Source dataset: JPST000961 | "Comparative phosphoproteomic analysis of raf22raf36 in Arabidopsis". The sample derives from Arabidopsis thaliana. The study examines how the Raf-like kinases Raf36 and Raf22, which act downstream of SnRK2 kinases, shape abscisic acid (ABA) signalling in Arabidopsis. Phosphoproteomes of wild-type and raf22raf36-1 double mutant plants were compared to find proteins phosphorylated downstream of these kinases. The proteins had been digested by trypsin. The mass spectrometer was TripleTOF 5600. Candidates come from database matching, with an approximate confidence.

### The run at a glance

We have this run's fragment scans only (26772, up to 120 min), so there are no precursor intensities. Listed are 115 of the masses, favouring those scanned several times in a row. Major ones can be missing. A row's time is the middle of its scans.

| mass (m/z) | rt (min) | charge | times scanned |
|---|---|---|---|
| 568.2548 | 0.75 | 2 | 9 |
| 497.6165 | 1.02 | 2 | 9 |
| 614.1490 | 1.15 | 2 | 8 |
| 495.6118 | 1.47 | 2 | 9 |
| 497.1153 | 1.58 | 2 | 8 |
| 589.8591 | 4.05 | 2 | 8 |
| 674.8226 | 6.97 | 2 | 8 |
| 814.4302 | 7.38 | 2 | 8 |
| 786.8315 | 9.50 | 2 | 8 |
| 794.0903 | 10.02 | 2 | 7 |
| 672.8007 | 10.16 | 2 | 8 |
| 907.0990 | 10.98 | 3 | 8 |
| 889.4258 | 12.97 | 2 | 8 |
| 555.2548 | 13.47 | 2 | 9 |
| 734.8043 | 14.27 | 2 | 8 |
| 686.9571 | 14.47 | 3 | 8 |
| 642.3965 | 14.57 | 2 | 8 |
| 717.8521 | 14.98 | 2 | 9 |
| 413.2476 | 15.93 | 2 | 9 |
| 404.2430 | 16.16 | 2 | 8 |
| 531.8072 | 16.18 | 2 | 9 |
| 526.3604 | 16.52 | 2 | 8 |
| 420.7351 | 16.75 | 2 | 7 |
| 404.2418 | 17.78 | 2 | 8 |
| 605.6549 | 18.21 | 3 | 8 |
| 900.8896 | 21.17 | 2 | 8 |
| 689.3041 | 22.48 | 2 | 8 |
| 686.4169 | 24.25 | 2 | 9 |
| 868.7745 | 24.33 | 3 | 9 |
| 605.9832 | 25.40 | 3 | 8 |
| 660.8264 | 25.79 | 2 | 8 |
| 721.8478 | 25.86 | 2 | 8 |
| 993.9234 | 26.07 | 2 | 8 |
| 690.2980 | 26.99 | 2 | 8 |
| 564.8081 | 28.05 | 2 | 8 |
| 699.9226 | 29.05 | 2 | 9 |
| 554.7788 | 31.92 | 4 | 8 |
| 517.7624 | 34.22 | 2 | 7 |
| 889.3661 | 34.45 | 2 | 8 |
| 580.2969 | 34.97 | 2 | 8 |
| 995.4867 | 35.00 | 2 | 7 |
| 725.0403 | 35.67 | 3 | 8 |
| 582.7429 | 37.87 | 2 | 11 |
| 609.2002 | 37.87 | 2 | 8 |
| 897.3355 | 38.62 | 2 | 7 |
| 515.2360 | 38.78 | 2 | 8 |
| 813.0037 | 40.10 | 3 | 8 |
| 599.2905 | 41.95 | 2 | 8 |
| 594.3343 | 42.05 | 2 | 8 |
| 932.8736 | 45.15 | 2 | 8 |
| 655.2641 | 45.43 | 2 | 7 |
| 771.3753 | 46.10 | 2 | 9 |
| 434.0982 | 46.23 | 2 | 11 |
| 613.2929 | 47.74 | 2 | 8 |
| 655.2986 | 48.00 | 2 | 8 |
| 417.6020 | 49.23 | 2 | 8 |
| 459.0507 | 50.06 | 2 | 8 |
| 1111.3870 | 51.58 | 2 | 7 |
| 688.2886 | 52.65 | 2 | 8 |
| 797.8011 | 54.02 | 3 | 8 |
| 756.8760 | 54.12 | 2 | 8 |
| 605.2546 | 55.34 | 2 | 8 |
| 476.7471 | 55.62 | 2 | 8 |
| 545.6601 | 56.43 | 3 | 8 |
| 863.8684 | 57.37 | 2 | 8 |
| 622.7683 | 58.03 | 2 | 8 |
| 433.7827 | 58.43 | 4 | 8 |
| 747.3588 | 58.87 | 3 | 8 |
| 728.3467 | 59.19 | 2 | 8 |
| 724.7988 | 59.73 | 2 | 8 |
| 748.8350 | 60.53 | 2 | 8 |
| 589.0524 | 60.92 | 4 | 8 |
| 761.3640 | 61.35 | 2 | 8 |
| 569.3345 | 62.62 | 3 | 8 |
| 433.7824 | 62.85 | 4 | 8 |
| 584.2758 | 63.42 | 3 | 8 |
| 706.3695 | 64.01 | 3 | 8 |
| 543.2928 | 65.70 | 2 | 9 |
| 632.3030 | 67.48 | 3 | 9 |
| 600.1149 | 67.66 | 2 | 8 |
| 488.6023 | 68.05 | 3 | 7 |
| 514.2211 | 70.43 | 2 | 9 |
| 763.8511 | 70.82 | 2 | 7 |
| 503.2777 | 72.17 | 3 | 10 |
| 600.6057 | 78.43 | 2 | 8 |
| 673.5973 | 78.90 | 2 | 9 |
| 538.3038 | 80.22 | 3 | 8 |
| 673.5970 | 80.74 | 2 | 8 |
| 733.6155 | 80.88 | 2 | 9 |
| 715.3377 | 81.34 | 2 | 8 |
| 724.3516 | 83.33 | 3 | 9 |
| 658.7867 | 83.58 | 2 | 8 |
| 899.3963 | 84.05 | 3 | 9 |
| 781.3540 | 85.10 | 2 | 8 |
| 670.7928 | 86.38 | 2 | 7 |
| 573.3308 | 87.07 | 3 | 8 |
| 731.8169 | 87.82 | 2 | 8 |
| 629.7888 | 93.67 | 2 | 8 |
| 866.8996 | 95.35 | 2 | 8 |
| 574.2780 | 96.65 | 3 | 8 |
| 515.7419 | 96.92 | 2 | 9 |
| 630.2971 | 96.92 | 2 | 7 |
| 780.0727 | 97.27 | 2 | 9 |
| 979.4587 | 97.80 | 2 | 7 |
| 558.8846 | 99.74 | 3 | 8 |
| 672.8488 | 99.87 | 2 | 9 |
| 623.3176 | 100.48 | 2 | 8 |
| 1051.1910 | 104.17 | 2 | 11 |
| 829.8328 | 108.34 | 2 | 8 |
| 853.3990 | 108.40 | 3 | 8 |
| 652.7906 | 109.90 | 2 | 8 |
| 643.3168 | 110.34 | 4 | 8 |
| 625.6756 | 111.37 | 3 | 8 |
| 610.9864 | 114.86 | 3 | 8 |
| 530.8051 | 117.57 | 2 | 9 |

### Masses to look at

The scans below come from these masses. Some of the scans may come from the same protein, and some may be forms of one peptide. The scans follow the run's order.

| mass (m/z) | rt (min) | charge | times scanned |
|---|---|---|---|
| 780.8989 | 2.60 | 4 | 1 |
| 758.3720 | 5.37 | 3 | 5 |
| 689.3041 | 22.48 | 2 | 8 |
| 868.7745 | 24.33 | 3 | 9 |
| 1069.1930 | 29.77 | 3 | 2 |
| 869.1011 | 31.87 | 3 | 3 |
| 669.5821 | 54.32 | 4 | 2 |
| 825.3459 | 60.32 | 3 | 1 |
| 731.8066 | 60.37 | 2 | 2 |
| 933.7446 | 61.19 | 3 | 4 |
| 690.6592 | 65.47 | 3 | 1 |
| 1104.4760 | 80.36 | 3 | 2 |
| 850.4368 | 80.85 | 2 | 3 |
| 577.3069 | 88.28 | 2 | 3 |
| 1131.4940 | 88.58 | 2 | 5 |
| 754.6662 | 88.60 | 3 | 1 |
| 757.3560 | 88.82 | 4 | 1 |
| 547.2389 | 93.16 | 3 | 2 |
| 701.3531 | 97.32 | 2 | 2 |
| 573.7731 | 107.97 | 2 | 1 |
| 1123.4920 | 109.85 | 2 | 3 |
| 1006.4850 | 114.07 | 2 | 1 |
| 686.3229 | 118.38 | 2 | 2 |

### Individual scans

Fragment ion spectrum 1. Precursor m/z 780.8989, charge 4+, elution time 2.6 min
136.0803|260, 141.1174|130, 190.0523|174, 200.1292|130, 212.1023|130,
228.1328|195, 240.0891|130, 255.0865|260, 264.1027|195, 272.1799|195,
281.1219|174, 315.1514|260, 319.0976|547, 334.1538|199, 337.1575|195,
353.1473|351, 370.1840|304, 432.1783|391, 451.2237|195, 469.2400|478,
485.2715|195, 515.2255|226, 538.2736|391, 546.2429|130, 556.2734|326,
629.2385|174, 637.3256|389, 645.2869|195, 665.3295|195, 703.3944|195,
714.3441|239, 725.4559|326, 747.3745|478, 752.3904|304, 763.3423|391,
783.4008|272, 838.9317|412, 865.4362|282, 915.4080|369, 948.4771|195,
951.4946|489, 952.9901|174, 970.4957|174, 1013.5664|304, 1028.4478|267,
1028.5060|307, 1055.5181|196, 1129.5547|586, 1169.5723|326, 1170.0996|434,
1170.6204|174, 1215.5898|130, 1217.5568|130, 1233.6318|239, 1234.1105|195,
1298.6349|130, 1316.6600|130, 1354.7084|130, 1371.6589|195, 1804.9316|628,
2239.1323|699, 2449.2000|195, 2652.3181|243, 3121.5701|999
Peptide matches:
* NPSAVSVQVGDYVQLAYSHHNESPLRPR (90%)
From: hypothetical protein (At5g19140, A0A178UAU4)
Fragment assignments: y(6) at 725.46, y(11)++ at 665.33, y(14)++ at 838.93, y(15) at 1804.93, y(19) at 2239.13, y(20)++ at 1169.57, y(21)++ at 1233.63, y(23) at 2652.32, y(26)+++ at 970.50, y(27)++++ at 752.39, b(2) at 212.10, b(5) at 469.24, b(6) at 556.27, b(8) at 783.40, b(12) at 1217.56, b(13) at 1316.66, y(8)-NH3 at 951.49, y(21)-NH3 at 2449.20, b(3)-H2O at 281.12, b(4)-NH3 at 353.15, b(5)-H2O at 451.22, b(7)-H2O at 637.33, b(9)-NH3 at 865.44, b(13)-H2O at 1298.63

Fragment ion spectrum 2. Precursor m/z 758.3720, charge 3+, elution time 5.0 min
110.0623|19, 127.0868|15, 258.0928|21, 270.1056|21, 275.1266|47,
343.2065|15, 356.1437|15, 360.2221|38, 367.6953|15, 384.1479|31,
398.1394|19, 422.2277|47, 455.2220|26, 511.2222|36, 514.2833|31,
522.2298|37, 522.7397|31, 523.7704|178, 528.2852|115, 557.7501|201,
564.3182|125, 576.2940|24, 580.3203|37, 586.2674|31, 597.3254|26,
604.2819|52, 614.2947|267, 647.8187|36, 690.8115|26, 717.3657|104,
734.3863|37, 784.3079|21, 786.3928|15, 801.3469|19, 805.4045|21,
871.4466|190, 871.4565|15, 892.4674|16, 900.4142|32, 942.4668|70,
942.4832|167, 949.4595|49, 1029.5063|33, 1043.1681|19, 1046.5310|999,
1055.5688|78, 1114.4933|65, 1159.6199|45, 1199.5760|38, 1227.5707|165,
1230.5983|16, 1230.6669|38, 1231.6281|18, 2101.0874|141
Peptide matches: unassigned

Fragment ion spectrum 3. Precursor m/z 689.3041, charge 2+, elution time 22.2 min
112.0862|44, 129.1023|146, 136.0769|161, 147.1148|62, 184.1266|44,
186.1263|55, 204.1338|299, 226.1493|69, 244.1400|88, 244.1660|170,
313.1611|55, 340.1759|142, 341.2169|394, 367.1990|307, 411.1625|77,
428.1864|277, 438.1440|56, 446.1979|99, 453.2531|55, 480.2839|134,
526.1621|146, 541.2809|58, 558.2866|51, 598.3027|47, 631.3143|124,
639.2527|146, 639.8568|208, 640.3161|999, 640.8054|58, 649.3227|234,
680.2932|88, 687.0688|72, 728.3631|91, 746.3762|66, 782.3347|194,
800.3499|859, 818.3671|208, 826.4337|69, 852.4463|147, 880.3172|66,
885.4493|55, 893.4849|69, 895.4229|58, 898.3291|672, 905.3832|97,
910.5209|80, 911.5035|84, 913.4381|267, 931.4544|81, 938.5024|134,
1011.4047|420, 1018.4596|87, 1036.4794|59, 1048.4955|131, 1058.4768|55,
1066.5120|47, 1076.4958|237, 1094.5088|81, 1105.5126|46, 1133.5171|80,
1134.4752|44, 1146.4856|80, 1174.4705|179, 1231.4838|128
Peptide matches:
* SRS(ph)DLGSDLYGK (99%)
From: Protein FREE1 (FREE1, Q9ASS2)
Fragment assignments: y(1) at 147.11, y(2) at 204.13, y(3) at 367.20, y(4) at 480.28, y(8) at 852.45, y(10) at 1134.48, b(2) at 244.14, b(4) at 526.16, b(5) at 639.25, b(8) at 898.33, b(9) at 1011.40, b(10) at 1174.47, b(11) at 1231.48, y(1)-H2O at 129.10, y(10)-H3PO4 at 1036.48, b(3)-H3PO4 at 313.16, b(4)-H3PO4 at 428.19, b(5)-H3PO4 at 541.28, b(6)-H3PO4 at 598.30, b(8)-H3PO4 at 800.35, b(8)-H2O at 880.32, b(9)-H3PO4 at 913.44, b(10)-H3PO4 at 1076.50, b(11)-H3PO4 at 1133.52, a(10) at 1146.49, p-H3PO4++ at 640.32, p-H2O++ at 680.29, Imm-R-NH3 at 112.09, Imm-Y at 136.08

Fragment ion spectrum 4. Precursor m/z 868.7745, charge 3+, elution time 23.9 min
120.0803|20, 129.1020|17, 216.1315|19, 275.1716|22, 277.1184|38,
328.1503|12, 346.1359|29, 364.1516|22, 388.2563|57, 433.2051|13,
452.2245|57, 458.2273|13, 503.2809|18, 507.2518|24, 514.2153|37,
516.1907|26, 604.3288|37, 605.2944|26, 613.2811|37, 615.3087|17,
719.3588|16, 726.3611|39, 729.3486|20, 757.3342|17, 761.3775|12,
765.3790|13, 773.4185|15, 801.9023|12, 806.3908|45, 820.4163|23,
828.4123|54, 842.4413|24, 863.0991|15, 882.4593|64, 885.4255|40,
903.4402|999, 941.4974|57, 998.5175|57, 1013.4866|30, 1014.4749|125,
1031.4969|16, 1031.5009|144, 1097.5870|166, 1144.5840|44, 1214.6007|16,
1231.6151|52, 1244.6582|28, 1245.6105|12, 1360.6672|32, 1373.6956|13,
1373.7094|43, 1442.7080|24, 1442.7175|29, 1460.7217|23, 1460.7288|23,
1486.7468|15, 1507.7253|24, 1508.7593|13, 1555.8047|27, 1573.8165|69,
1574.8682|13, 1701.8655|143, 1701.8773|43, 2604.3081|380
Peptide matches:
* SKPETGEVIGVFESLQPSDTDLGAK (99%)
From: Oxygen-evolving enhancer protein 1-1, chloroplastic (PSBO1, P23321) (or a close relative)
Fragment assignments: y(3) at 275.17, y(4) at 388.26, y(5) at 503.28, y(6) at 604.33, y(7) at 719.36, y(8) at 806.39, y(9) at 903.44, y(9)++ at 452.22, y(10) at 1031.50, y(11) at 1144.58, y(12) at 1231.62, y(13) at 1360.67, y(14) at 1507.73, b(2) at 216.13, b(7) at 729.35, b(8) at 828.41, b(9) at 941.50, b(10) at 998.52, b(11) at 1097.59, b(12) at 1244.66, b(13) at 1373.70, b(14) at 1460.73, b(15) at 1573.82, b(16) at 1701.87, y(1)-H2O at 129.10, y(9)-H2O at 885.43, y(10)-H2O at 1013.49, y(10)-NH3 at 1014.47, y(10)-H2O++ at 507.25, y(12)-NH3 at 1214.60, b(14)-H2O at 1442.72, b(15)-H2O at 1555.80, b(16)-H2O++ at 842.44, p-NH3+++ at 863.10, p at 2604.31, int FE at 277.12, int PET at 328.15, int FES at 364.15, int GVFE at 433.21, int ESLQ at 458.23, int PETGE at 514.22, int PSDTD at 516.19, int PETGEV at 613.28, Imm-F at 120.08

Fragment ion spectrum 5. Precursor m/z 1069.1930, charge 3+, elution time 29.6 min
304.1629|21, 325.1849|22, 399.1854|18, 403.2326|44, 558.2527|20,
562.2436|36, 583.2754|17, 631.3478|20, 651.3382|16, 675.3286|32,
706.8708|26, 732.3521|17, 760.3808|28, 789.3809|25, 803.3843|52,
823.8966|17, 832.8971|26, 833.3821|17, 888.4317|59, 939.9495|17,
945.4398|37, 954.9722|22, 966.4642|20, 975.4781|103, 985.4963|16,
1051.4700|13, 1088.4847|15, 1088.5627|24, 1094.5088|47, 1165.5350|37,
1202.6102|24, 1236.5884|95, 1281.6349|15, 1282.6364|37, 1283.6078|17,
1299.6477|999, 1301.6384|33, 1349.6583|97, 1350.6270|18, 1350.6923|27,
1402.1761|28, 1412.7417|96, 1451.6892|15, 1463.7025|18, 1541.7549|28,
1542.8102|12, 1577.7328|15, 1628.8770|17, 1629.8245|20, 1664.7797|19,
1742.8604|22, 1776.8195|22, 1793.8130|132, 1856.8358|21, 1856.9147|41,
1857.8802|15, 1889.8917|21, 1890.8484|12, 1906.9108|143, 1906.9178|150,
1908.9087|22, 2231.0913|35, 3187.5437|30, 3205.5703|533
Peptide matches:
* NHFYLGAYQAAINNSEIPNLSQEDIVER (99%)
From: Coatomer subunit epsilon-1 (At1g30630, Q9SA78)
Fragment assignments: y(2) at 304.16, y(3) at 403.23, y(5) at 631.35, y(6) at 760.38, y(7) at 888.43, y(8) at 975.48, y(9) at 1088.56, y(10) at 1202.61, y(11) at 1299.65, y(12) at 1412.74, y(12)++ at 706.87, y(13) at 1541.75, y(15) at 1742.86, y(16) at 1856.91, y(17)++ at 985.50, b(3) at 399.19, b(4) at 562.24, b(5) at 675.33, b(6) at 732.35, b(7) at 803.38, b(8) at 966.46, b(9) at 1094.51, b(10) at 1165.54, b(10)++ at 583.28, b(11) at 1236.59, b(12) at 1349.66, b(13) at 1463.70, b(14) at 1577.73, b(14)++ at 789.38, b(15) at 1664.78, b(15)++ at 832.90, b(16) at 1793.81, b(17) at 1906.91, b(20) at 2231.09, b(25)++ at 1402.18, b(26)++ at 1451.69, y(11)-H2O at 1281.63, y(11)-NH3 at 1282.64, b(15)-H2O++ at 823.90, b(16)-NH3 at 1776.82, b(17)-NH3 at 1889.89, b(17)-NH3++ at 945.44, p at 3205.57

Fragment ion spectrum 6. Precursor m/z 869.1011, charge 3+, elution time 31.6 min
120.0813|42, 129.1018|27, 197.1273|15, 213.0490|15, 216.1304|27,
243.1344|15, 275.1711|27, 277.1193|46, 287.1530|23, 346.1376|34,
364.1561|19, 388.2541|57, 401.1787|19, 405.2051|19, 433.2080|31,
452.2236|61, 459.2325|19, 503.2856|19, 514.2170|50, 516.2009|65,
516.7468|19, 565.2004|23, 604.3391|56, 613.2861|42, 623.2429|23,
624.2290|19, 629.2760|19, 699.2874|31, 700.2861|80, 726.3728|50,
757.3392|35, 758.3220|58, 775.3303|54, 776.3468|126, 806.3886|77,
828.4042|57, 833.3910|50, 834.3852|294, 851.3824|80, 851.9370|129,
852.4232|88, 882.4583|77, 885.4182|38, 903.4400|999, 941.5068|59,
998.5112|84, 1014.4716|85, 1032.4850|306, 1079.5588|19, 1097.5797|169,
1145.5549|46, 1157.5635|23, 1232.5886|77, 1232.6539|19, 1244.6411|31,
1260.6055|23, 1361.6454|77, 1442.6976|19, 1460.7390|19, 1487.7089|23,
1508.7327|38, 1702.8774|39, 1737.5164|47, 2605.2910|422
Against scan 4, this peptide measures about 0.98 Da heavier. The peaks in common include scan 4's b(14), y(3), y(4), y(5), y(6), y(8), y(9) and y(9)++. Moved by the same mass: scan 4's b(16) to 1702.88, y(10) to 1032.49, y(11) to 1145.55, y(12) to 1232.59, y(13) to 1361.65.
Peptide matches:
* SKPETGEVIGVFESLQ(deam)PSDTDLGAK (99%)
From: Oxygen-evolving enhancer protein 1-1, chloroplastic (PSBO1, P23321) (or a close relative)
Fragment assignments: y(3) at 275.17, y(4) at 388.25, y(5) at 503.29, y(6) at 604.34, y(8) at 806.39, y(9) at 903.44, y(9)++ at 452.22, y(10) at 1032.49, y(10)++ at 516.75, y(11) at 1145.55, y(12) at 1232.59, y(13) at 1361.65, y(14) at 1508.73, b(2) at 216.13, b(8) at 828.40, b(9) at 941.51, b(10) at 998.51, b(11) at 1097.58, b(12) at 1244.64, b(14) at 1460.74, b(16) at 1702.88, b(16)++ at 851.94, y(1)-H2O at 129.10, y(9)-H2O at 885.42, y(10)-H2O at 1014.47, b(11)-H2O at 1079.56, b(14)-H2O at 1442.70, b(22)-NH3++ at 1157.56, p at 2605.29, int LQ(deam) at 243.13, int FE at 277.12, int GVFE at 433.21, int PETGE at 514.22, int PETGEV at 613.29, int PSDTDL at 629.28, Imm-F at 120.08

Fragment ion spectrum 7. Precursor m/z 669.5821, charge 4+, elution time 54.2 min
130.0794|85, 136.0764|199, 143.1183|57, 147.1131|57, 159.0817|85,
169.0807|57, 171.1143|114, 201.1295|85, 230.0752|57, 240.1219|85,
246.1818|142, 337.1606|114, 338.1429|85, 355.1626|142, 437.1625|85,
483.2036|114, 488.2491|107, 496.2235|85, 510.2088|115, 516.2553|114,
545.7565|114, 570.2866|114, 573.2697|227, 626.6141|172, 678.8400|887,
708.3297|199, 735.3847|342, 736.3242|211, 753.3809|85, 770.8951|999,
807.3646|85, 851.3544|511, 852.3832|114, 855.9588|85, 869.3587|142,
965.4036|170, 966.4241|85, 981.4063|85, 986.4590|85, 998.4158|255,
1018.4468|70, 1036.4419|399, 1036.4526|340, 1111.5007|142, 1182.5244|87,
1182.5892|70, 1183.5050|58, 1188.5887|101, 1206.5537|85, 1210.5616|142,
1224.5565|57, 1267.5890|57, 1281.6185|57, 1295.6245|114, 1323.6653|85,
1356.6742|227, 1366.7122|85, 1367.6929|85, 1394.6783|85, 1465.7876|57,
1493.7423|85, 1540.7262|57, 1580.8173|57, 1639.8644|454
Peptide matches:
* GRGGSTGYDNAVALPAGGRGDEEELVK (90%)
From: Oxygen-evolving enhancer protein 1-1, chloroplastic (PSBO1, P23321)
Fragment assignments: y(1) at 147.11, y(2) at 246.18, y(11) at 1188.59, y(13) at 1356.67, y(13)++ at 678.84, y(14)++ at 735.38, y(15)++ at 770.90, y(16) at 1639.86, y(17)++ at 855.96, b(6) at 516.26, b(7) at 573.27, b(8) at 736.32, b(9) at 851.35, b(10) at 965.40, b(10)++ at 483.20, b(11) at 1036.44, b(13) at 1206.55, b(11)-H2O at 1018.45, b(11)-NH3++ at 510.21, int AV-CO at 143.12, int AV at 171.11, int DN at 230.08, Imm-Y at 136.08

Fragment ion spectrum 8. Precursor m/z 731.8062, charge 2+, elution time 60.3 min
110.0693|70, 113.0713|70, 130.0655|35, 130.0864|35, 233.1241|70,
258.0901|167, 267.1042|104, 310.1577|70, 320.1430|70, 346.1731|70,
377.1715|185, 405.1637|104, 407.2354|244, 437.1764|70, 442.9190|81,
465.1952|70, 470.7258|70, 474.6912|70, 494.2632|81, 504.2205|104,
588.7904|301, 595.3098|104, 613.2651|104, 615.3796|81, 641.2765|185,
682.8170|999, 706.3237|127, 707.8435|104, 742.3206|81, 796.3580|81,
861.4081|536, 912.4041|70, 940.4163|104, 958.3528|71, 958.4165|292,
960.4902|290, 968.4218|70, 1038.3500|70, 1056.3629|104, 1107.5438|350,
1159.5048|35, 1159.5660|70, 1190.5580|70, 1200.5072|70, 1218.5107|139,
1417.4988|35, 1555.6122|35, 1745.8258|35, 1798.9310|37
Peptide matches:
* GMS(ph)FVHETSPYK (99%)
From: Aldo-keto reductase family 4 member C10 (AKR4C10, Q84TF0)
Fragment assignments: y(3) at 407.24, y(4) at 494.26, y(5) at 595.31, y(7) at 861.41, y(8) at 960.49, y(9) at 1107.54, y(1)-NH3 at 130.09, y(10)-H3PO4++ at 588.79, b(3)-H3PO4 at 258.09, b(4)-H3PO4 at 405.16, b(5)-H3PO4 at 504.22, b(6)-H3PO4 at 641.28, b(9)-H3PO4 at 958.42, b(11)-H3PO4 at 1218.51, p-H3PO4++ at 682.82, Imm-H at 110.07

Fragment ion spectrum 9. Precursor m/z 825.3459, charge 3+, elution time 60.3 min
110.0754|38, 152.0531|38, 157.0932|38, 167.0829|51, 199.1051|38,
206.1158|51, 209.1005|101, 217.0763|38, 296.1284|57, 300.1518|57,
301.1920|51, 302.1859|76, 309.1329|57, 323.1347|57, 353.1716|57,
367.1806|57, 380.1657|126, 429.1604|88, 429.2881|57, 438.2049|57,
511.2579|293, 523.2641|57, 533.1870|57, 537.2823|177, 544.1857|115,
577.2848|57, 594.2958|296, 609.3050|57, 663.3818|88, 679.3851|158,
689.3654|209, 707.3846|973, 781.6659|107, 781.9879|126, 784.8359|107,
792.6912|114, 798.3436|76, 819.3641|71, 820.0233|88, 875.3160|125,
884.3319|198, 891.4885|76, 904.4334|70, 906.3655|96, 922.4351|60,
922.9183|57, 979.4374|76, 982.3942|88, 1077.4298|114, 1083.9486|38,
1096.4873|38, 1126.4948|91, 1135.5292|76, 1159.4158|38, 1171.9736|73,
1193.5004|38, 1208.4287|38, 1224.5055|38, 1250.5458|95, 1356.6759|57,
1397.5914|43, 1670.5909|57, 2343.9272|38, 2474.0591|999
Peptide matches:
* AHGTAVGLPSEDDM(ox)GNS(ph)EVGHNAL (99%)
From: 2,3-bisphosphoglycerate-independent phosphoglycerate mutase 1 (PGM1, O04499) (or a close relative)
Fragment assignments: y(5) at 511.26, y(8) at 906.37, y(10) at 1077.43, y(15) at 1670.59, y(16)++ at 884.33, b(2) at 209.10, b(5) at 438.20, b(6) at 537.28, b(7) at 594.30, b(8) at 707.38, b(12) at 1135.53, b(13) at 1250.55, b(14) at 1397.59, b(16)++ at 784.84, b(19)++ at 982.39, b(23)++ at 1171.97, y(3)-NH3 at 300.15, y(9)-H3PO4 at 922.44, y(10)-H3PO4 at 979.44, y(11)-H3PO4 at 1126.49, y(16)-H2O++ at 875.32, y(23)-NH3++ at 1193.50, b(8)-H2O at 689.37, a(8) at 679.39, p-H3PO4+++ at 792.69, int GHNA at 380.17, int PSED at 429.16, int PSEDD at 544.19

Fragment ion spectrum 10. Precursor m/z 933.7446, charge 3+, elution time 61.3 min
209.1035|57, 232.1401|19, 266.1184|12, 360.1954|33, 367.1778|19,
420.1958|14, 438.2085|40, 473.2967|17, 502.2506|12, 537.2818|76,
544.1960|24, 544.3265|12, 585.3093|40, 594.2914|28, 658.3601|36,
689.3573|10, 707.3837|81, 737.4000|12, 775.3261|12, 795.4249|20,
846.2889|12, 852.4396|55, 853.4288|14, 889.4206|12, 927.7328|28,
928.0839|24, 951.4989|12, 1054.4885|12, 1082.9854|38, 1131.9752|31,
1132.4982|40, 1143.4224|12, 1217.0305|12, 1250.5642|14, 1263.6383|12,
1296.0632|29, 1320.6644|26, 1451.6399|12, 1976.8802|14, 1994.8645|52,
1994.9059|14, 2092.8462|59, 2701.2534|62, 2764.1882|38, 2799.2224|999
Against scan 9, this peptide measures about 325.20 Da heavier. Recurring here: scan 9's b(2), b(5), b(6), b(7), b(8) and b(13).
Peptide matches:
* AHGTAVGLPSEDDMGNS(ph)EVGHNALGAGR (99%)
From: 2,3-bisphosphoglycerate-independent phosphoglycerate mutase 1 (PGM1, O04499) (or a close relative)
Fragment assignments: y(2) at 232.14, y(4) at 360.20, y(6) at 544.33, y(7) at 658.36, y(8) at 795.42, y(9) at 852.44, y(10) at 951.50, y(15)++ at 775.33, y(20) at 2092.85, y(22)++ at 1131.98, y(24)++ at 1217.03, y(26)++ at 1296.06, b(2) at 209.10, b(4) at 367.18, b(5) at 438.21, b(6) at 537.28, b(7) at 594.29, b(8) at 707.38, b(13) at 1250.56, y(13)-H3PO4 at 1263.64, y(14)-H3PO4 at 1320.66, y(20)-H3PO4 at 1994.86, y(21)-H3PO4++ at 1054.49, y(22)-H3PO4++ at 1082.99, b(5)-H2O at 420.20, p-H2O+++ at 927.73, p-NH3+++ at 928.08, p at 2799.22

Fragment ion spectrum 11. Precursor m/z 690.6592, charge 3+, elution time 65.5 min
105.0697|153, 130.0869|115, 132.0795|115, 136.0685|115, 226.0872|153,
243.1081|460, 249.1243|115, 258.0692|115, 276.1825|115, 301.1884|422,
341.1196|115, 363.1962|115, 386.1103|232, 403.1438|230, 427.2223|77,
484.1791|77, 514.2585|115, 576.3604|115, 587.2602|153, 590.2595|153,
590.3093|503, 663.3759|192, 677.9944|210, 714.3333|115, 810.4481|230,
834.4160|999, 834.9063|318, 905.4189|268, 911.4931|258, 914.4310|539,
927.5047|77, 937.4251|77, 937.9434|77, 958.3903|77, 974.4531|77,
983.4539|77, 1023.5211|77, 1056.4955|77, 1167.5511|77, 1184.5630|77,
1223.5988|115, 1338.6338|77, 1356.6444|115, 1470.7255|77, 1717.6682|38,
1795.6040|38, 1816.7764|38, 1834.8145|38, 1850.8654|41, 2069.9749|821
Peptide matches:
* NQC(cam)PTIDGGSETFSFKPGK (90%)
From: Oxygen-evolving enhancer protein 1-1, chloroplastic (PSBO1, P23321)
Fragment assignments: y(3) at 301.19, y(5) at 576.36, y(6) at 663.38, y(7) at 810.45, y(8) at 911.49, y(13) at 1356.64, y(16)++ at 834.42, y(17)++ at 914.43, b(2) at 243.11, b(3) at 403.14, b(6) at 714.33, y(1)-NH3 at 130.09, y(9)-NH3 at 1023.52, y(11)-NH3 at 1167.55, y(12)-H2O at 1223.60, y(13)-H2O at 1338.63, y(17)-H2O++ at 905.42, b(3)-NH3 at 386.11, int TF at 249.12

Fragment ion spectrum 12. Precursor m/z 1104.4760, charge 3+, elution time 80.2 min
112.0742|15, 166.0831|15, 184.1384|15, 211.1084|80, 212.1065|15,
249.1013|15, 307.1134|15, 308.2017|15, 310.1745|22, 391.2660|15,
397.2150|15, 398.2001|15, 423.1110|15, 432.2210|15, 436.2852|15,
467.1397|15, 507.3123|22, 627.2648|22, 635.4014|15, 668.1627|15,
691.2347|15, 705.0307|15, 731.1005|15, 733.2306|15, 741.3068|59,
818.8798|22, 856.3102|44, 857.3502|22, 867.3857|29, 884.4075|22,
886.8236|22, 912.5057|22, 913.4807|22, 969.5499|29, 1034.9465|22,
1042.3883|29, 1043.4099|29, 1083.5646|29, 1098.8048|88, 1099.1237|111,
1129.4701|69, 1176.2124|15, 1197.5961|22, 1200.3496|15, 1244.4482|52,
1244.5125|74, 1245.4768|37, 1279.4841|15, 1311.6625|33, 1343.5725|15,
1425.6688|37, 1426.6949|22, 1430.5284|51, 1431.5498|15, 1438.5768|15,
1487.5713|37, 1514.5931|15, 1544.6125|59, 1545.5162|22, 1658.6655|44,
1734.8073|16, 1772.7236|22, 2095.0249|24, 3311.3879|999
Peptide matches:
* KPPLAQGGYGNNNNNNNGGWDSWDNDDSYK (99%)
From: Probable ADP-ribosylation factor GTPase-activating protein AGD6 (AGD6, Q9M354)
Fragment assignments: y(2) at 310.17, y(3) at 397.22, y(5) at 627.26, y(6) at 741.31, y(10) at 1244.45, y(11) at 1430.53, y(12) at 1487.57, y(13) at 1544.61, y(14) at 1658.67, y(26)++ at 1438.58, b(4) at 436.29, b(9) at 912.51, b(11) at 1083.56, b(12) at 1197.60, b(13) at 1311.66, b(14) at 1425.67, b(17)++ at 884.41, b(16)-NH3++ at 818.88, p-NH3+++ at 1098.80

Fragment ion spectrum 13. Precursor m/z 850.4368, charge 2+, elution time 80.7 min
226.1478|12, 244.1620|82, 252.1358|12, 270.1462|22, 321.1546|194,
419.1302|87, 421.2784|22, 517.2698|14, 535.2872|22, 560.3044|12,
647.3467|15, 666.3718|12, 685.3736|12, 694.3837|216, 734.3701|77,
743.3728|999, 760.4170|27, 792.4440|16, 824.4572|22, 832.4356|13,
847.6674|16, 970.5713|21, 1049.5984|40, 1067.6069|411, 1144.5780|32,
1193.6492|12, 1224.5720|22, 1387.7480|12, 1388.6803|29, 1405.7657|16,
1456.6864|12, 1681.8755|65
Peptide matches:
* LTPPGS(ph)PPILSASGTPK (99%)
From: Uncharacterized protein At4g15545 (At4g15545, Q93W28)
Fragment assignments: y(2) at 244.16, y(6) at 560.30, y(7) at 647.35, y(8) at 760.42, y(10) at 970.57, y(11) at 1067.61, y(14) at 1388.68, y(15)++ at 743.37, b(15) at 1456.69, y(11)-H2O at 1049.60, y(13)-H3PO4 at 1193.65, y(15)-H3PO4 at 1387.75, y(15)-H3PO4++ at 694.38, y(15)-H2O++ at 734.37, b(6)-H3PO4 at 535.29, int PPG at 252.14, int PPGS(ph) at 419.13, int PPIL at 421.28

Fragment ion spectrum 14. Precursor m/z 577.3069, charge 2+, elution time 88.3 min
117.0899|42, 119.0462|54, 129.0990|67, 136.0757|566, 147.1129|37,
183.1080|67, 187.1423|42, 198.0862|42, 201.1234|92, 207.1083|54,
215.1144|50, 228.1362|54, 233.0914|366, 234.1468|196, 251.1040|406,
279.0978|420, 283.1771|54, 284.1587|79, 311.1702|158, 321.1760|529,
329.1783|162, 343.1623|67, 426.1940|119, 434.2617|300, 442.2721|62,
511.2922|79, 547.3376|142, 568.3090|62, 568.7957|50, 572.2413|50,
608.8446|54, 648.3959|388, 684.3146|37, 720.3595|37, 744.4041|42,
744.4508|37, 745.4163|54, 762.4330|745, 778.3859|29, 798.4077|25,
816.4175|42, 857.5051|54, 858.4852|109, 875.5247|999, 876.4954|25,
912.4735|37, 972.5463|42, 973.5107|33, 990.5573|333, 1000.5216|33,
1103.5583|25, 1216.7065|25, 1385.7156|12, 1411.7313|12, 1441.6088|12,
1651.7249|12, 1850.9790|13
Peptide matches:
* YDLNTIISSK (99%)
From: Oxygen-evolving enhancer protein 3-1, chloroplastic (PSBQ1, Q9XFT3)
Fragment assignments: y(1) at 147.11, y(2) at 234.15, y(3) at 321.18, y(4) at 434.26, y(5) at 547.34, y(6) at 648.40, y(7) at 762.43, y(8) at 875.52, y(9) at 990.56, b(2) at 279.10, b(6) at 720.36, y(7)-NH3 at 745.42, y(8)-H2O at 857.51, y(8)-NH3 at 858.49, y(9)-H2O at 972.55, y(9)-NH3 at 973.51, b(7)-NH3 at 816.42, a(2) at 251.10, p-H2O++ at 568.31, p-NH3++ at 568.80, int IS at 201.12, int LN at 228.14, int DLN at 343.16, Imm-Y at 136.08

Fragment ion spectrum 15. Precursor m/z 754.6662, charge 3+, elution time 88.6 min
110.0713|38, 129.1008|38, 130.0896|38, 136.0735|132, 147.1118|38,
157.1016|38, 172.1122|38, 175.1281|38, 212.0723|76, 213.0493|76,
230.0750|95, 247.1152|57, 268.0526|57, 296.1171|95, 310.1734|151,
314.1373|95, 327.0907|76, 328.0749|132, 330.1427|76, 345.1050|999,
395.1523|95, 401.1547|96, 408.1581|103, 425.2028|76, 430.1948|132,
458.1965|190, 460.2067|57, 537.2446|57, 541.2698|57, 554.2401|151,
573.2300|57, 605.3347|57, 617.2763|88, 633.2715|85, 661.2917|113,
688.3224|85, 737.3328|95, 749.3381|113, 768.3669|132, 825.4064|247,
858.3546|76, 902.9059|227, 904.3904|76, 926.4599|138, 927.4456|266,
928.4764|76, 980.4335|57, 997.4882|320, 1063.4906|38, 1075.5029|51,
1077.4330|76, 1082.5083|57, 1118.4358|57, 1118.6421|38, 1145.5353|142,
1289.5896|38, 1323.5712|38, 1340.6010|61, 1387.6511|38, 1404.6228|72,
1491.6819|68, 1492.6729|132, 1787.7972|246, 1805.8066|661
Peptide matches:
* DNDLPTDSPYM(ox)ATGTLEDYK (99%)
From: hypothetical protein (AT9943_LOCUS7455, A0A7G2E8B7)
Fragment assignments: y(1) at 147.11, y(2) at 310.17, y(3) at 425.20, y(4) at 554.24, y(6) at 768.37, y(7) at 825.41, y(8) at 926.46, y(9) at 997.49, y(12) at 1404.62, y(13) at 1491.68, y(16)++ at 902.91, b(2) at 230.08, b(3) at 345.11, b(4) at 458.20, b(8) at 858.35, y(11)-H2O at 1289.59, y(13)-H2O++ at 737.33, y(16)-NH3 at 1787.80, b(2)-NH3 at 213.05, b(3)-H2O at 327.09, b(3)-NH3 at 328.07, a(4) at 430.19, int PTD at 314.14, int PYM(ox) at 408.16, Imm-Y at 136.07

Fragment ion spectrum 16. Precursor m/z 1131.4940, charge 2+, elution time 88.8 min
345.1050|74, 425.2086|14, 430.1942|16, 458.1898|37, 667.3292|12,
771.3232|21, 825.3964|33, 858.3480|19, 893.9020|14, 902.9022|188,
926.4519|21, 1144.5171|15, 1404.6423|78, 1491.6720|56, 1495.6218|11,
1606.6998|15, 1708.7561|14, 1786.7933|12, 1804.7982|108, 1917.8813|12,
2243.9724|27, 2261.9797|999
Same neutral mass as scan 15, at another charge and at about the same time. The peaks in common include that scan's b(4), b(8), y(3), y(7), y(8), y(12), y(13) and y(16)++.
Peptide matches:
* DNDLPTDSPYM(ox)ATGTLEDYK (99%)
From: hypothetical protein (AT9943_LOCUS7455, A0A7G2E8B7)
Fragment assignments: y(3) at 425.21, y(5) at 667.33, y(7) at 825.40, y(8) at 926.45, y(10) at 1144.52, y(12) at 1404.64, y(13) at 1491.67, y(14) at 1606.70, y(16) at 1804.80, y(16)++ at 902.90, y(17) at 1917.88, b(3) at 345.11, b(4) at 458.19, b(7) at 771.32, b(8) at 858.35, b(16) at 1708.76, y(16)-H2O at 1786.79, y(16)-H2O++ at 893.90, a(4) at 430.19, p at 2261.98

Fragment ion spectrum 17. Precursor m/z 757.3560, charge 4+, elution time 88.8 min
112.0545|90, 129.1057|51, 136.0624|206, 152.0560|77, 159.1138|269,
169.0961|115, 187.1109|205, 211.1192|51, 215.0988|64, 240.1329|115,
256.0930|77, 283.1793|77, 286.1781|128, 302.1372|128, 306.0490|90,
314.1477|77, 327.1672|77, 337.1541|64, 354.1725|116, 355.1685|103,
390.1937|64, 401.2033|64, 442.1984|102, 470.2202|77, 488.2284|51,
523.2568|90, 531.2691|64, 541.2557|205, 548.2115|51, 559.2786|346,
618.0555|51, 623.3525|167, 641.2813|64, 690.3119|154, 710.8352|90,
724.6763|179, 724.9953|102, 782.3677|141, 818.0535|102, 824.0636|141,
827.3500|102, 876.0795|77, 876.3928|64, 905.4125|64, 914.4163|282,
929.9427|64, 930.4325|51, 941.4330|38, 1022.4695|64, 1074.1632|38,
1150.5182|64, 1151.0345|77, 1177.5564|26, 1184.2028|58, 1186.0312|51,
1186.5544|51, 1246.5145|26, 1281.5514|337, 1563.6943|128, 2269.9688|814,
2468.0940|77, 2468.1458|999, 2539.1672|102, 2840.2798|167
Peptide matches:
* SVVDSAPAANANQTHPGKPENNHGNEEGGK (90%)
From: RAB6-interacting golgin (At5g51840, A0A178U8E0)
Fragment assignments: y(4) at 390.19, y(7) at 690.31, y(8) at 827.35, y(12) at 1281.55, y(12)++ at 641.28, y(15) at 1563.69, y(15)++ at 782.37, y(19)++ at 1022.47, y(22)++ at 1150.52, y(23)++ at 1186.03, y(24) at 2468.15, y(25) at 2539.17, y(26)+++ at 876.08, y(27)+++ at 914.42, y(28) at 2840.28, y(28)++++ at 710.84, b(2) at 187.11, b(3) at 286.18, b(4) at 401.20, b(5) at 488.23, b(6) at 559.28, b(2)-H2O at 169.10, b(5)-H2O at 470.22, b(6)-H2O at 541.26, a(2) at 159.11, int APA at 240.13, int PGK at 283.18, int VDS at 302.14, int ANQ at 314.15, int SAPA at 327.17

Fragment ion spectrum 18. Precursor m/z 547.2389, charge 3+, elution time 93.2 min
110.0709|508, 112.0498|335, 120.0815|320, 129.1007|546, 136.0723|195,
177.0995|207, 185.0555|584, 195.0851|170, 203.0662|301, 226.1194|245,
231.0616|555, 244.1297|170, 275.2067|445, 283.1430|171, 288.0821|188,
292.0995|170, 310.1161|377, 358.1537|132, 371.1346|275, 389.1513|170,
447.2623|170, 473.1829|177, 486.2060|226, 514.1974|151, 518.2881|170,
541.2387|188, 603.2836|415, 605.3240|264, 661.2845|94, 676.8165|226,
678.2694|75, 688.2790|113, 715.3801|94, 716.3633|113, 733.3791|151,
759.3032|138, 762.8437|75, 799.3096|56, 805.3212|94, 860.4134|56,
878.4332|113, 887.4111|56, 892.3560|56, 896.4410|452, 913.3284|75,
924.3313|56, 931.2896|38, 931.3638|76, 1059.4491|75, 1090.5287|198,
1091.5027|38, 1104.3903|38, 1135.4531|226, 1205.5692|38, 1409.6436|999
Peptide matches:
* DDGFDGHYQSAGDKK (99%)
From: Probable ADP-ribosylation factor GTPase-activating protein AGD6 (AGD6, Q9M354)
Fragment assignments: y(2) at 275.21, y(4) at 447.26, y(5) at 518.29, y(6) at 605.32, y(7) at 733.38, y(8) at 896.44, y(10) at 1090.53, y(11) at 1205.57, y(11)++ at 603.28, y(12)++ at 676.82, y(13) at 1409.64, y(14)++ at 762.84, b(2) at 231.06, b(3) at 288.08, y(1)-H2O at 129.10, y(7)-H2O at 715.38, y(7)-NH3 at 716.36, y(8)-H2O at 878.43, b(10)-H2O at 1104.39, a(2) at 203.07, p-H2O+++ at 541.24, int DK at 244.13, int DGH at 310.12, int GHY at 358.15, int GHYQ at 486.21, Imm-H at 110.07, Imm-F at 120.08

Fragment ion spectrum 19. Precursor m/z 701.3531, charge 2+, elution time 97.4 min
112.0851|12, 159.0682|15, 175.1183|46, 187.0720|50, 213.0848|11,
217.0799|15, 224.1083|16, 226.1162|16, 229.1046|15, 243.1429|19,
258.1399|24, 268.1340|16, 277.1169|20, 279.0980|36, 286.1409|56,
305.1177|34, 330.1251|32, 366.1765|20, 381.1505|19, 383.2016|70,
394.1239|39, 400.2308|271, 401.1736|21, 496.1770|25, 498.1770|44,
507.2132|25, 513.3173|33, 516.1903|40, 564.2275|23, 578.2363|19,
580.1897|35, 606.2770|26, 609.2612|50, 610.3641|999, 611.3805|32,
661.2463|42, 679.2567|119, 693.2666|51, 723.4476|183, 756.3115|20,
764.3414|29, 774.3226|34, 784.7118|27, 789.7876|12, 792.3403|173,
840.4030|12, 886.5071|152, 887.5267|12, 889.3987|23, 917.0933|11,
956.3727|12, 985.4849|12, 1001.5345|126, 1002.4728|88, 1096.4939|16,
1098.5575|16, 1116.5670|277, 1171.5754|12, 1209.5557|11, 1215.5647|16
Peptide matches:
* DAVDDYIPIPQR (99%)
From: Elongation factor Tu, chloroplastic (TUFA, P17745)
Fragment assignments: y(1) at 175.12, y(3) at 400.23, y(4) at 513.32, y(5) at 610.36, y(6) at 723.45, y(7) at 886.51, y(8) at 1001.53, y(9) at 1116.57, b(2) at 187.07, b(3) at 286.14, b(4) at 401.17, b(5) at 516.19, b(6) at 679.26, b(7) at 792.34, b(8) at 889.40, b(9) at 1002.47, y(3)-NH3 at 383.20, y(9)-H2O at 1098.56, b(3)-H2O at 268.13, b(5)-H2O at 498.18, b(6)-H2O at 661.25, b(7)-H2O at 774.32, b(11)-H2O at 1209.56, a(3) at 258.14, a(7) at 764.34, int PQ at 226.12, int DY at 279.10, int DDY at 394.12

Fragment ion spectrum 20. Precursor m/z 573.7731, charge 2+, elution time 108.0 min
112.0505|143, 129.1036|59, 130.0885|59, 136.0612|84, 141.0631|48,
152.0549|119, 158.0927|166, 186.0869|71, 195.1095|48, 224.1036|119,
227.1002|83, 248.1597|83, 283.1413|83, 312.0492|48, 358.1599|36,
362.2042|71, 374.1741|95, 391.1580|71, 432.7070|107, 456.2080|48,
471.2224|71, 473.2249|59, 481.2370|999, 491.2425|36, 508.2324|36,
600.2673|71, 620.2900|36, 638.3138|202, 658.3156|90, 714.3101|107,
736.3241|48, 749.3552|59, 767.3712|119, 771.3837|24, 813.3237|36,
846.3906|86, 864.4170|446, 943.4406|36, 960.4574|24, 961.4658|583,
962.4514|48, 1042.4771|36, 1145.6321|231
Peptide matches:
* NAPPEFQ(deam)NTK (90%)
* NAPPEFQN(deam)TK (5%)
Too few site-determining ions to place the modification firmly.
From: Oxygen-evolving enhancer protein 1-1, chloroplastic (PSBO1, P23321)
Fragment assignments for the leading candidate: y(2) at 248.16, y(3) at 362.20, y(4) at 491.24, y(5) at 638.31, y(6) at 767.37, y(7) at 864.42, y(7)++ at 432.71, y(8) at 961.47, y(8)++ at 481.24, b(2) at 186.09, b(3) at 283.14, y(1)-H2O at 129.10, y(1)-NH3 at 130.09, y(6)-H2O at 749.36, y(7)-H2O at 846.39, y(8)-H2O at 943.44, y(9)-NH3++ at 508.23, a(2) at 158.09, int PEF at 374.17, int PPEF at 471.22, int PPEFQ(deam) at 600.27, int PPEFQ(deam)N at 714.31

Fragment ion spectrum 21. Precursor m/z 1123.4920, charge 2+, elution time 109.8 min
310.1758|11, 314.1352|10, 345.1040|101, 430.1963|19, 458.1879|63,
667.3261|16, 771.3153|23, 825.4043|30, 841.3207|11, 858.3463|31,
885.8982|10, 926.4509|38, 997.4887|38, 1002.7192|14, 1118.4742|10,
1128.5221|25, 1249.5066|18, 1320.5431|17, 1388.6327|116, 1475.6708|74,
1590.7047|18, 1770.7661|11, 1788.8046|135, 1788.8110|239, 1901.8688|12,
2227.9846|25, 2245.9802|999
Against scan 16, the neutral mass is about 16.00 Da lighter. Shared peaks include scan 16's b(3), b(4), b(7), b(8), y(5), y(7) and y(8). Shifted by that mass: scan 16's y(10) to 1128.52, y(12) to 1388.63, y(13) to 1475.67, y(14) to 1590.70, y(16) to 1788.80.
Peptide matches:
* DNDLPTDSPYMATGTLEDYK (99%)
From: hypothetical protein (AT9943_LOCUS7455, A0A7G2E8B7)
Fragment assignments: y(2) at 310.18, y(5) at 667.33, y(7) at 825.40, y(8) at 926.45, y(9) at 997.49, y(10) at 1128.52, y(12) at 1388.63, y(13) at 1475.67, y(14) at 1590.70, y(16) at 1788.80, y(17) at 1901.87, b(3) at 345.10, b(4) at 458.19, b(7) at 771.32, b(8) at 858.35, b(10) at 1118.47, b(11) at 1249.51, b(12) at 1320.54, y(16)-H2O at 1770.77, y(16)-H2O++ at 885.90, b(8)-NH3 at 841.32, a(4) at 430.20, p at 2245.98, int PTD at 314.14

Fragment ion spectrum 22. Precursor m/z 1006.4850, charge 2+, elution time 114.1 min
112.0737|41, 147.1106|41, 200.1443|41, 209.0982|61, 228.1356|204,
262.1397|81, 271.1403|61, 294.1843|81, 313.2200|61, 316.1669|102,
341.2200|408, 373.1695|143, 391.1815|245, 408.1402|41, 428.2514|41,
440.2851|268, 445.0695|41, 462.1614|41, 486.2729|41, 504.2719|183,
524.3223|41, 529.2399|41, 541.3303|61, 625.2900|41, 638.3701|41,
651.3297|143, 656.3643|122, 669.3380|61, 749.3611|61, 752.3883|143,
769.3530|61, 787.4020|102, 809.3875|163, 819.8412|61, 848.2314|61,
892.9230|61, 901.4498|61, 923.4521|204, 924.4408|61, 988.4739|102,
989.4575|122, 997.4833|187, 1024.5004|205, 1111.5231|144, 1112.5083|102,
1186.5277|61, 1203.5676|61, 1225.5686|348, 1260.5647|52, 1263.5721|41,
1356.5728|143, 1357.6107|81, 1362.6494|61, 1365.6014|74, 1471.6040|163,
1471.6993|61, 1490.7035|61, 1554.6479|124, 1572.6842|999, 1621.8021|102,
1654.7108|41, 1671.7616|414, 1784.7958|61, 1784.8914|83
Peptide matches:
* NLLVTDMNSTNGTFIEDK (99%)
From: hypothetical protein (AT9943_LOCUS7317, A0A7G2EBX1)
Fragment assignments: y(1) at 147.11, y(2) at 262.14, y(3) at 391.18, y(4) at 504.27, y(5) at 651.33, y(6) at 752.39, y(8) at 923.45, y(9) at 1024.50, y(10) at 1111.52, y(11) at 1225.57, y(14) at 1572.68, y(15) at 1671.76, y(16)++ at 892.92, b(2) at 228.14, b(3) at 341.22, b(4) at 440.29, b(5) at 541.33, b(6) at 656.36, b(7) at 787.40, b(8) at 901.45, b(9) at 988.47, b(11) at 1203.57, b(12) at 1260.56, b(15) at 1621.80, y(3)-H2O at 373.17, y(14)-H2O at 1554.65, y(15)-NH3 at 1654.71, b(11)-NH3 at 1186.53, b(14)-H2O at 1490.70, a(3) at 313.22, p-H2O++ at 997.48

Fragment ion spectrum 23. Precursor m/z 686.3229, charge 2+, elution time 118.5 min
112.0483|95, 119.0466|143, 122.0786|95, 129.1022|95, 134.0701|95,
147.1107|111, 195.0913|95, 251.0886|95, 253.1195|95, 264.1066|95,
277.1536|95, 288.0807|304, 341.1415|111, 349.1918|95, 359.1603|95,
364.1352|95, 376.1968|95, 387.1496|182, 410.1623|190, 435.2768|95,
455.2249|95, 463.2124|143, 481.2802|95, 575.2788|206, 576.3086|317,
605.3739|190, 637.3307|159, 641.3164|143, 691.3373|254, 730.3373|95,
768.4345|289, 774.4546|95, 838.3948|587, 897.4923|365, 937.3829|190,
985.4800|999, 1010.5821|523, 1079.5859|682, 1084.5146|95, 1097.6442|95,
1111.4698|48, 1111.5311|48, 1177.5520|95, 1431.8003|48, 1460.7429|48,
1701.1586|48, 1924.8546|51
Peptide matches:
* GHS(ph)IEYGILFR (99%)
From: hypothetical protein (At1g27850, A0A7G2DTM2)
Fragment assignments: y(3) at 435.28, y(5) at 605.37, y(6) at 768.43, y(7) at 897.49, y(8) at 1010.58, y(9) at 1177.55, b(2) at 195.09, b(8) at 937.38, y(9)-H3PO4 at 1079.59, b(3)-H3PO4 at 264.11, p-H3PO4++ at 637.33

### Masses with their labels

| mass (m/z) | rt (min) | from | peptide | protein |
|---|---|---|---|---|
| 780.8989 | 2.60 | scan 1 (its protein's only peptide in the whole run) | NPSAVSVQVGDYVQLAYSHHNESPLRPR | hypothetical protein (A0A178UAU4) (rests on one peptide) |
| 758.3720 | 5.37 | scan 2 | no label | - |
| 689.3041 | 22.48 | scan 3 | SRS(ph)DLGSDLYGK | FREE1 |
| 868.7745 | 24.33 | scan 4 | SKPETGEVIGVFESLQPSDTDLGAK | PSBO1 (or a close relative) |
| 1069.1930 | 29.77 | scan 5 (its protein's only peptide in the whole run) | NHFYLGAYQAAINNSEIPNLSQEDIVER | At1g30630 (rests on one peptide) |
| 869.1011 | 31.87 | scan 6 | SKPETGEVIGVFESLQ(deam)PSDTDLGAK | PSBO1 (or a close relative) |
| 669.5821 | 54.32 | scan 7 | GRGGSTGYDNAVALPAGGRGDEEELVK | PSBO1 |
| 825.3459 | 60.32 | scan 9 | AHGTAVGLPSEDDM(ox)GNS(ph)EVGHNAL | PGM1 (or a close relative) |
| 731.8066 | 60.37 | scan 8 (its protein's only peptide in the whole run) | GMS(ph)FVHETSPYK | AKR4C10 (rests on one peptide) |
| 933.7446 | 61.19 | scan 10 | AHGTAVGLPSEDDMGNS(ph)EVGHNALGAGR | PGM1 (or a close relative) |
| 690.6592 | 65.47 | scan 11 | NQC(cam)PTIDGGSETFSFKPGK | PSBO1 |
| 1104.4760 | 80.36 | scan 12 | KPPLAQGGYGNNNNNNNGGWDSWDNDDSYK | AGD6 |
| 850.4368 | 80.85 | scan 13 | LTPPGS(ph)PPILSASGTPK | At4g15545 |
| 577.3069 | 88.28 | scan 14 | YDLNTIISSK | PSBQ1 |
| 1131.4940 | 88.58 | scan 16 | DNDLPTDSPYM(ox)ATGTLEDYK | hypothetical protein (A0A7G2E8B7) |
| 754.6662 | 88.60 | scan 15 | DNDLPTDSPYM(ox)ATGTLEDYK | hypothetical protein (A0A7G2E8B7) |
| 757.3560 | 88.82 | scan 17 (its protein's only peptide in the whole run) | SVVDSAPAANANQTHPGKPENNHGNEEGGK | RAB6-interacting golgin (A0A178U8E0) (rests on one peptide) |
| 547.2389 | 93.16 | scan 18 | DDGFDGHYQSAGDKK | AGD6 |
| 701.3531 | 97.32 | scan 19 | DAVDDYIPIPQR | TUFA |
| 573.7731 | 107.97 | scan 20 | NAPPEFQ(deam)NTK (site uncertain) | PSBO1 |
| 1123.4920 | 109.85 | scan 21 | DNDLPTDSPYMATGTLEDYK | hypothetical protein (A0A7G2E8B7) |
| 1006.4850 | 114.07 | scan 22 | NLLVTDMNSTNGTFIEDK | hypothetical protein (A0A7G2EBX1) |
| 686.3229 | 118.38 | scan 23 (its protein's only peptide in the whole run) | GHS(ph)IEYGILFR | hypothetical protein (A0A7G2DTM2) (rests on one peptide) |

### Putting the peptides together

- Scans 4, 6, 7, 11 and 20: 4 peptides of Oxygen-evolving enhancer protein 1-1, chloroplastic (PSBO1, P23321). These scans cover residues 112-130, 153-162, 246-272 and 292-316 of its 332 residues. 1 of the peptides could also come from a close relative.
- Scans 9 and 10: 2 peptides of 2,3-bisphosphoglycerate-independent phosphoglycerate mutase 1 (PGM1, O04499). These scans cover residues 64-91 of its 557 residues. Each could also come from a close relative.
- Scans 12 and 18: 2 peptides of Probable ADP-ribosylation factor GTPase-activating protein AGD6 (AGD6, Q9M354). These scans cover residues 132-161 and 427-441 of its 459 residues.